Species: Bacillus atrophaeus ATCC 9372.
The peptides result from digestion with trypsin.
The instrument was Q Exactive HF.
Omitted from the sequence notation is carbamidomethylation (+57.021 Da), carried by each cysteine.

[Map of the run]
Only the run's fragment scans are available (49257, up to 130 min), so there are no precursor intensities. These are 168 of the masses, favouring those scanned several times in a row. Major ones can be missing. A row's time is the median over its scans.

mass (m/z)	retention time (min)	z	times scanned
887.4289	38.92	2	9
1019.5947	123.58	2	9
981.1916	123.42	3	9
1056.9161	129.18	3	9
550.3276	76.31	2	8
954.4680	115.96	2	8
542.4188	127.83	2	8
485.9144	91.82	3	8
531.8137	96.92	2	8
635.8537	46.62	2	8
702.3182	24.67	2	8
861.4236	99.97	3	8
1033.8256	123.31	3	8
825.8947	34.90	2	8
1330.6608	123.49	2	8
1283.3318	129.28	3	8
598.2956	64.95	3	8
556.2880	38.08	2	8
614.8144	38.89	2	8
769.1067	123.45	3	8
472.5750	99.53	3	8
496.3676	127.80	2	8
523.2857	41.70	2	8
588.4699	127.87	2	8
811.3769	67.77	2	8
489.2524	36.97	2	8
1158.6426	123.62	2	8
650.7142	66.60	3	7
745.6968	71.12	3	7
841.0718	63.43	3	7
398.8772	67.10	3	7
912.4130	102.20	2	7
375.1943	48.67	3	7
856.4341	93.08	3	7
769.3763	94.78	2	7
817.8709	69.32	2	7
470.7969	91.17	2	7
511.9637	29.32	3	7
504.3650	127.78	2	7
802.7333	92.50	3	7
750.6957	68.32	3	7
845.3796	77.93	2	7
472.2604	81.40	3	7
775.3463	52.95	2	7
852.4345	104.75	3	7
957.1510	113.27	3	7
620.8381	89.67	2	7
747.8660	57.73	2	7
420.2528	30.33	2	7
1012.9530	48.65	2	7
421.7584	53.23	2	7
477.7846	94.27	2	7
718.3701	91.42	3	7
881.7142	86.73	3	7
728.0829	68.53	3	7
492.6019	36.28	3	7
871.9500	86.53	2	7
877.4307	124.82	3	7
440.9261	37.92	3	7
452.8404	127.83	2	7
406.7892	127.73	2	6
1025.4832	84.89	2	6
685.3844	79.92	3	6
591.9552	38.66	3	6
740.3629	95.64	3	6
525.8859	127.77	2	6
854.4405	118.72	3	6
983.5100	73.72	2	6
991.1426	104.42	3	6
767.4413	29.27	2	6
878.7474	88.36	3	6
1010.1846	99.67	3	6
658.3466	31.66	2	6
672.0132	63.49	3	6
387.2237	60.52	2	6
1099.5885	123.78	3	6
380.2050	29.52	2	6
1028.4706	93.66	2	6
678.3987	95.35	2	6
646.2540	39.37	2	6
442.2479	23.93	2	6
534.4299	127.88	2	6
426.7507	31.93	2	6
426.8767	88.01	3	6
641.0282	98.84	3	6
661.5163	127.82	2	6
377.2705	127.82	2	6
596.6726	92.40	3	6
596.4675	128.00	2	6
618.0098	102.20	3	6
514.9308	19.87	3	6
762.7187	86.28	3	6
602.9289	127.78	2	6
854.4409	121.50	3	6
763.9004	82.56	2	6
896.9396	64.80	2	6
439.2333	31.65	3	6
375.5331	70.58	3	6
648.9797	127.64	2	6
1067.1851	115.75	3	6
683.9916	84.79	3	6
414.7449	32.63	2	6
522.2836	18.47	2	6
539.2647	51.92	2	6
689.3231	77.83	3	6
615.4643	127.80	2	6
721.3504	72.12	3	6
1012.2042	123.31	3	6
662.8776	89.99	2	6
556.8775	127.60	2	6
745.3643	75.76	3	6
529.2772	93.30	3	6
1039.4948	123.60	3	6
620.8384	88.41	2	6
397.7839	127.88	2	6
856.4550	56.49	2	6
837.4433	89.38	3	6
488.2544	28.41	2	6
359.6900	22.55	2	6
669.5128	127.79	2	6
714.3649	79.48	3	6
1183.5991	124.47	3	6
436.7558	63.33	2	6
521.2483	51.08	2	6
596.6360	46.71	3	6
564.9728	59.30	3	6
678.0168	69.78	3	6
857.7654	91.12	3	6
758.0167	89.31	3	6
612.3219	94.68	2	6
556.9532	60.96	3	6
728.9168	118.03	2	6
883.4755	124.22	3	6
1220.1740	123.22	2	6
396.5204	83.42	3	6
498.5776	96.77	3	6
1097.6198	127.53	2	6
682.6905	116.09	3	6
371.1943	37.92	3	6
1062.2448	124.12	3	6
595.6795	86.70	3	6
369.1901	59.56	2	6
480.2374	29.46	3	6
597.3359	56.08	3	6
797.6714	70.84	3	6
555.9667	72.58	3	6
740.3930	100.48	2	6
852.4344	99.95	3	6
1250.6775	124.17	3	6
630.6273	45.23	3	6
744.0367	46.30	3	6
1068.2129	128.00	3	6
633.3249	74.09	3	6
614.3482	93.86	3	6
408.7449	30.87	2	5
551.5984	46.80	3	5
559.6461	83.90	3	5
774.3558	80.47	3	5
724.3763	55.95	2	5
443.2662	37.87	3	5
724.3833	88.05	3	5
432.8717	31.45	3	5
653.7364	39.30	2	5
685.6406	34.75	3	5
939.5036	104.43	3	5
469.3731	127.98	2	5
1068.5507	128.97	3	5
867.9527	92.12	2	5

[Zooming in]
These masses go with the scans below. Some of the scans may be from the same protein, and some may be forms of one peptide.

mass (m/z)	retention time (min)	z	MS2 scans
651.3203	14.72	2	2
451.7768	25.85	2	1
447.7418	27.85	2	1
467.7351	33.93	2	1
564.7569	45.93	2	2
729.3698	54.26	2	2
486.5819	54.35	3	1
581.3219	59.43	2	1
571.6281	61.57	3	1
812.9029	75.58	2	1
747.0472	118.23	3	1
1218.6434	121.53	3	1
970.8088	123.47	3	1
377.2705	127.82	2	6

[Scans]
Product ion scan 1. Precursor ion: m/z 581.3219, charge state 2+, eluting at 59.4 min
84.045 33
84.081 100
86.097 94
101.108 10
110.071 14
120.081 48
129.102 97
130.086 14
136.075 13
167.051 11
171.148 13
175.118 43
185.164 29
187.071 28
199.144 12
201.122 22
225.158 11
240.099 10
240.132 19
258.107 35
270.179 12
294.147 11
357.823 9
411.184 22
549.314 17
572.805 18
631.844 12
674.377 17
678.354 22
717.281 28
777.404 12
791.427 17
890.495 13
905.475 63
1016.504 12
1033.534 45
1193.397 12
Likeliest peptide: KQNLENLFR
Certainty: 99%
Other possibilities: nothing close
Interpreted peaks:
imm(E-H2O): 84.045
imm(K-NH3): 84.081
imm(L/I): 86.097
a1: 101.108
imm(F): 120.081
y1: 175.118
b2-NH3: 240.132
y4: 549.314
precursor-NH3(2+): 572.805
y5: 678.354
y6: 791.427
y7: 905.475
y8-NH3: 1016.504
y8: 1033.534

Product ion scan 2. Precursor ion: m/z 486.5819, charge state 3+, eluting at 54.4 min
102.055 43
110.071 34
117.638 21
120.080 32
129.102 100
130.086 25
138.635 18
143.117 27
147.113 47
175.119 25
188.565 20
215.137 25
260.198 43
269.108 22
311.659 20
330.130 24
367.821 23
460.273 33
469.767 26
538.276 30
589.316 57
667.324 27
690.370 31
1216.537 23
Likeliest peptide: VMHGLETTEAELK
Certainty: 99%
Other possibilities: nothing close
Interpreted peaks:
imm(E): 102.055
imm(H): 110.071
y1-H2O: 129.102
y1-NH3: 130.086
y1: 147.113
y2: 260.198
int(MH): 269.108
int(EAE): 330.130
y4: 460.273
b5: 538.276
y5: 589.316
b6: 667.324
y6: 690.370

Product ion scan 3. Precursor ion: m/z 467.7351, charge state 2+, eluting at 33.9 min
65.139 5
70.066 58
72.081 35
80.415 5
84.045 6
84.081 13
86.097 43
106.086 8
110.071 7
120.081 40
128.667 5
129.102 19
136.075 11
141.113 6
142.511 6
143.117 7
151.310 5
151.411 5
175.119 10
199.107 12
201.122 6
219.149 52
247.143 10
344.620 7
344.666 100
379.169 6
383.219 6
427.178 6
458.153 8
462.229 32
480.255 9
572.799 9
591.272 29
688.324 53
Likeliest peptide: FVPEEASR
Certainty: 99%
Other possibilities: nothing close
Interpreted peaks:
imm(P): 70.066
imm(V): 72.081
imm(E-H2O): 84.045
imm(F): 120.081
y1: 175.119
a2: 219.149
b2: 247.143
y6(2+): 344.666
int(PEEA): 427.178
y4: 462.229
y5: 591.272
y6: 688.324

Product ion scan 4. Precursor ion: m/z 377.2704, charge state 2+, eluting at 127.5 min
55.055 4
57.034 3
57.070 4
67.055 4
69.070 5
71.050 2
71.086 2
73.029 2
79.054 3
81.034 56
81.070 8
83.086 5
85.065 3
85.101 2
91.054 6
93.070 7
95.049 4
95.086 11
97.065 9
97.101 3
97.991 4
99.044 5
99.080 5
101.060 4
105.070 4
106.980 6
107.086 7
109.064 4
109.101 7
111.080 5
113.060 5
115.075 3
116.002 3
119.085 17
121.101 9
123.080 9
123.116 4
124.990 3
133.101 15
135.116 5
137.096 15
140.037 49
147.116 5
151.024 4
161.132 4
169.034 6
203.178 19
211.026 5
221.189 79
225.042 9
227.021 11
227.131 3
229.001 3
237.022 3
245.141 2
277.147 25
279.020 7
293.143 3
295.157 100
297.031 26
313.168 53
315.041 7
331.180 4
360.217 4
Likeliest peptide: unknown

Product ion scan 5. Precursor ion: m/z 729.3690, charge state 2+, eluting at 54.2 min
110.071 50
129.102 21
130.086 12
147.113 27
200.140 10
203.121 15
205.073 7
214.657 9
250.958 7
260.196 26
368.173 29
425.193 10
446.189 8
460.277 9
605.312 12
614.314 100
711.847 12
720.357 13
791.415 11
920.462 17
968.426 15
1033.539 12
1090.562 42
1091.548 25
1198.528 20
The same neutral mass as scan 2, at another charge and at about the same time. Recurring here: that scan's y1, y2 and y4.
Likeliest peptide: VMHGLETTEAELK
Certainty: 99%
Other possibilities: nothing close
Interpreted peaks:
imm(H): 110.071
y1-H2O: 129.102
y1-NH3: 130.086
y1: 147.113
a2: 203.121
y2: 260.196
b3: 368.173
b4: 425.193
y4: 460.277
y11-H2O(2+): 605.312
y11(2+): 614.314
precursor-H2O(2+): 720.357
y7: 791.415
y8: 920.462
y9: 1033.539
y10: 1090.562
b11: 1198.528

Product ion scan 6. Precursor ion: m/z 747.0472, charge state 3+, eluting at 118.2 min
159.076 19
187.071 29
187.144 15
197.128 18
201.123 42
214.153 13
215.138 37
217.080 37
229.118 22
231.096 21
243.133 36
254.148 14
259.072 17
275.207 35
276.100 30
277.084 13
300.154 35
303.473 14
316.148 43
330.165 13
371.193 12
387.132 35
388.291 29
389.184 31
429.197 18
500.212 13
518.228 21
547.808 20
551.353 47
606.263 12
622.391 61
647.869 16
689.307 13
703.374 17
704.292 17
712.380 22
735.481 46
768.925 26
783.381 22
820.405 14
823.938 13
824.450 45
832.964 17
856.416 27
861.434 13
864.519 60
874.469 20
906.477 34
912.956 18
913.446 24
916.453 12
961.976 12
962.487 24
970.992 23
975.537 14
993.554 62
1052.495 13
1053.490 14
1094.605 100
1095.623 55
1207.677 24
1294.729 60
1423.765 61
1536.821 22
Likeliest peptide: TDVVLFGDIVQHFDTLYEK
Certainty: 90%
Other possibilities: nothing close
Interpreted peaks:
b2: 217.080
b3: 316.148
y14(2+): 856.416
y15(2+): 912.956
y16(2+): 962.487
y8: 1052.495
y8+i: 1053.490
Likely interfering peptide: ADLEM[Oxidation]QIESLTEELAYLKK (3+), giving b2 187.071, y2 275.207, b3 300.154, y3 388.291, b4 429.197, y4 551.353, y5 622.391, b6 704.292, y8 993.554, y9 1094.605, y10 1207.677, y12 1423.765

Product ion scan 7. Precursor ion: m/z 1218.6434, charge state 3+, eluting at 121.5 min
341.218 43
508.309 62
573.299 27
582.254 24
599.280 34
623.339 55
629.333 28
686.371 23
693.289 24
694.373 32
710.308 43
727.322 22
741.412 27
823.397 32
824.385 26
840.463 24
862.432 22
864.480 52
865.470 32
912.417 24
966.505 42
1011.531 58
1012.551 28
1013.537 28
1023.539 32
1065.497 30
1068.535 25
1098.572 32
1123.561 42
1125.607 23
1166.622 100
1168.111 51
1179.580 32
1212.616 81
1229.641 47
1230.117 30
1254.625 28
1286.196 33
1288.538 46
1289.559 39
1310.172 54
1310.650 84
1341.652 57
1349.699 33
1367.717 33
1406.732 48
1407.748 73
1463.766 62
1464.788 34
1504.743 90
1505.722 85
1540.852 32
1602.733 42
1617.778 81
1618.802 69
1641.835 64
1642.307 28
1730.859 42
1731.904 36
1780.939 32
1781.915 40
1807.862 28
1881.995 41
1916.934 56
Likeliest peptide: ALGENNQLNGAILVAEKGEILYENSFGLADFITK as its M+2 isotope
Certainty: 80%
Other possibilities: ALGENNQLN[Deamidated]GAILVAEKGEILYENSFGLADFITK as its M+1 isotope, probability 10%
Deamidation and a 13C precursor both add about 1 Da.
Interpreted peaks for the first candidate:
y4: 508.309
b6-NH3: 582.254
b6: 599.280
y5: 623.339
y6: 694.373
b7-NH3: 710.308
b7: 727.322
b8-NH3: 823.397
y8: 864.480
y9: 1011.531
b11-NH3: 1065.497
y10: 1098.572
y11: 1212.616
y12: 1341.652
y25(2+): 1349.699
y26(2+): 1406.732
b14: 1407.748
y13: 1504.743
y14: 1617.778
y15: 1730.859
y33-H2O(2+): 1781.915
y17: 1916.934

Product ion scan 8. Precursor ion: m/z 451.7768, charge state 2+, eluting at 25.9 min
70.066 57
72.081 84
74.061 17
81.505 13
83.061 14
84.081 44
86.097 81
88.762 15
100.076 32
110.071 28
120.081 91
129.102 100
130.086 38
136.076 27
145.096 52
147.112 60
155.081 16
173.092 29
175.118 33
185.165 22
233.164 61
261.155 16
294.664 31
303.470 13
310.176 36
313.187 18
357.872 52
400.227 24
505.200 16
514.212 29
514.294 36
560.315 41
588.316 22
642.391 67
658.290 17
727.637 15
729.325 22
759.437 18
Likeliest peptide: FLKGNPVK
Certainty: 75%
Other possibilities: nothing close
Interpreted peaks:
imm(P): 70.066
imm(V): 72.081
imm(K-NH3): 84.081
imm(L/I): 86.097
imm(F): 120.081
y1-H2O: 129.102
y1-NH3: 130.086
y1: 147.112
a2: 233.164
b2: 261.155
y6-NH3(2+): 313.187
y5: 514.294
b5: 560.315
y6: 642.391

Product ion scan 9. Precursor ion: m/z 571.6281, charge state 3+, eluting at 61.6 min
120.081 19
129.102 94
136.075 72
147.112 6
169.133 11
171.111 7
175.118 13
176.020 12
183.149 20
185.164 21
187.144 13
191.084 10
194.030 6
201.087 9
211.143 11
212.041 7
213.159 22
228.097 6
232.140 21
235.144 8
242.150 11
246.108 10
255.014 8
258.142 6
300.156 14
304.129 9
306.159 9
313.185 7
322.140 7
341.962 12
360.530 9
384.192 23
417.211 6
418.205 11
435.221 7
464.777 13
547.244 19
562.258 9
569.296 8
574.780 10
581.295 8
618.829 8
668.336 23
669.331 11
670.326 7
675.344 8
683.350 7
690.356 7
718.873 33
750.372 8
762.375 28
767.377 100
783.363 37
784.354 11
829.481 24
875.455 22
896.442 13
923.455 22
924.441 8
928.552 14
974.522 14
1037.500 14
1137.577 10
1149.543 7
Likeliest peptide: LGYTIQNGVPVHSDGR
Certainty: 99%
Other possibilities: nothing close
Interpreted peaks:
imm(Y): 136.075
b2: 171.111
y1: 175.118
y2: 232.140
int(GYT-H2O): 304.129
int(GYT): 322.140
y7(2+): 384.192
b4-H2O: 417.211
b4: 435.221
y11-NH3(2+): 574.780
y6: 670.326
b13-NH3(2+): 675.344
y13(2+): 690.356
y7: 767.377
y9: 923.455
y10: 1037.500
Likely interfering peptide: FKAEVYVLSKEEGGR (3+), giving y4 418.205, y5 547.244, y7 762.375, y8 875.455, y9 974.522

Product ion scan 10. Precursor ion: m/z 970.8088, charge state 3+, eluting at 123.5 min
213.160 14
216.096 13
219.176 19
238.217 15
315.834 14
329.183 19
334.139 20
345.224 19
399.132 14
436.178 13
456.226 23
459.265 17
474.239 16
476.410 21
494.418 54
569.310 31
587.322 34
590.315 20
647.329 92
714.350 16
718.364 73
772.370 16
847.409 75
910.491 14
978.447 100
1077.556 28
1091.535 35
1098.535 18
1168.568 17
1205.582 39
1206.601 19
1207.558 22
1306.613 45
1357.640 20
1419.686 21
Likeliest peptide: unknown
Several fragments fit a peptide of similar m/z: IVCTIGPASESIEMLTNLMEAGMNVAR (3+), giving b2 213.160, y3 345.224, y4 459.265, b4 474.239, b5 587.322, y6 647.329, y7 718.364, y8 847.409, y9 978.447, y10 1091.535, y11 1205.582

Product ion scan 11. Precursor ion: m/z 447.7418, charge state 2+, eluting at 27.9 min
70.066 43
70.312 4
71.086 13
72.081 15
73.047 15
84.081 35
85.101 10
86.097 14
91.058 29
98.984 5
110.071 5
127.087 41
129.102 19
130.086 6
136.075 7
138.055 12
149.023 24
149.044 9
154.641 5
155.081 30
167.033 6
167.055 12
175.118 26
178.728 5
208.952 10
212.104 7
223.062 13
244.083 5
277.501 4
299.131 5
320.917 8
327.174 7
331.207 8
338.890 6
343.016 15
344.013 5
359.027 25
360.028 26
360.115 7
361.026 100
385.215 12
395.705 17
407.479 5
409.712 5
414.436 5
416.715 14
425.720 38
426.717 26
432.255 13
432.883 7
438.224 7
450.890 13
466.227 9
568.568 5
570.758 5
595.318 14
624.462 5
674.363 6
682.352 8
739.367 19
Likeliest peptide: no peptide assigned
Several fragments fit a peptide of similar m/z: GPGSYTGVR (2+), giving b2 155.081, y1 175.118, b3 212.104, y3 331.207, y4 432.255, y5 595.318, y6 682.352

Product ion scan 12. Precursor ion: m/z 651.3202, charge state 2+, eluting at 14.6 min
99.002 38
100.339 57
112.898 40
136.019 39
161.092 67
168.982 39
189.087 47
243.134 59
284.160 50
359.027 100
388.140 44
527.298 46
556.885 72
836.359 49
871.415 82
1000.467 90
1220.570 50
Likeliest peptide: STLEESQHTAAK
Certainty: 90%
Other possibilities: nothing close
Interpreted peaks:
a2: 161.092
b2: 189.087
b3-H2O: 284.160
y5: 527.298
y8: 871.415
y9: 1000.467

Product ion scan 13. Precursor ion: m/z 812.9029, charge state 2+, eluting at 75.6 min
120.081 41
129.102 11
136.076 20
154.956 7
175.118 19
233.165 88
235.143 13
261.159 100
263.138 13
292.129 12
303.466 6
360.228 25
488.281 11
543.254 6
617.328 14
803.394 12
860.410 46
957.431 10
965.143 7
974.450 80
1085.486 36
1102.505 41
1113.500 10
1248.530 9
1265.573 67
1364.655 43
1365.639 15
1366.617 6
Likeliest peptide: FIVYQNGGEEEAIR
Certainty: 99%
Other possibilities: nothing close
Interpreted peaks:
imm(F): 120.081
imm(Y): 136.076
y1: 175.118
a2: 233.165
int(VY-CO): 235.143
b2: 261.159
int(VY): 263.138
int(YQ): 292.129
b3: 360.228
y4: 488.281
y10-NH3(2+): 543.254
y5: 617.328
y7: 803.394
y8: 860.410
y9-NH3: 957.431
y9: 974.450
y10-NH3: 1085.486
y10: 1102.505
y11: 1265.573
y12: 1364.655

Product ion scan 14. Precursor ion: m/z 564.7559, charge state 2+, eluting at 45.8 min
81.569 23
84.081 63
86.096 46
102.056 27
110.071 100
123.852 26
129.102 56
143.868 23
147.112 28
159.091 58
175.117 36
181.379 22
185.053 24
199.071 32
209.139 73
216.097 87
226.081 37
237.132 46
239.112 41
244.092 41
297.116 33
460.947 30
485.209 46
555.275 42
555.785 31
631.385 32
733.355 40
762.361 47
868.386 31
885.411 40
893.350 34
Likeliest peptide: no reliable match

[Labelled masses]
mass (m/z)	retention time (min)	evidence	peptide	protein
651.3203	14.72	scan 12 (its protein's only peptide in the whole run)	STLEESQHTAAK	Competence protein (A0ABM5LUV0) (rests on one peptide)
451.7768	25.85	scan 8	FLKGNPVK (uncertain)	prpE, if the peptide is right
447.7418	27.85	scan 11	not assigned	-
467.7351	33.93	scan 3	FVPEEASR	cobB
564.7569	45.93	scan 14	not assigned	-
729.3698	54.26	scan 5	VMHGLETTEAELK	prpE
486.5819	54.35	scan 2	VMHGLETTEAELK	prpE
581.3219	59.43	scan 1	KQNLENLFR	PbpE (A0ABN3ZA57)
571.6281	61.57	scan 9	LGYTIQNGVPVHSDGR	prpE
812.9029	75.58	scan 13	FIVYQNGGEEEAIR	PbpE (A0ABN3ZA57)
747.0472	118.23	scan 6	TDVVLFGDIVQHFDTLYEK	cobB
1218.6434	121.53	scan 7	ALGENNQLNGAILVAEKGEILYENSFGLADFITK as its M+2 isotope (uncertain)	PbpE (A0ABN3ZA57)
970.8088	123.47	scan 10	not assigned	-
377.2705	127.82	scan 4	not assigned	-

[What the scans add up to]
- Scans 1, 7 and 13: 3 peptides of PbpE (BATR1942_00405, A0ABN3ZA57). These scans cover residues 6-48 and 438-451 of its 453 residues.
- Scans 2, 5 and 9: 2 peptides of Bis(5'-nucleosyl)-tetraphosphatase PrpE [asymmetrical] (prpE, A0ABM5LV79). These scans cover residues 23-38 and 91-103 of its 244 residues. Scan 8 may belong here too.
- Scans 3 and 6: 2 peptides of NAD-dependent protein deacetylase (cobB, A0ABN3ZBB2). These scans cover residues 162-180 and 201-208 of its 247 residues.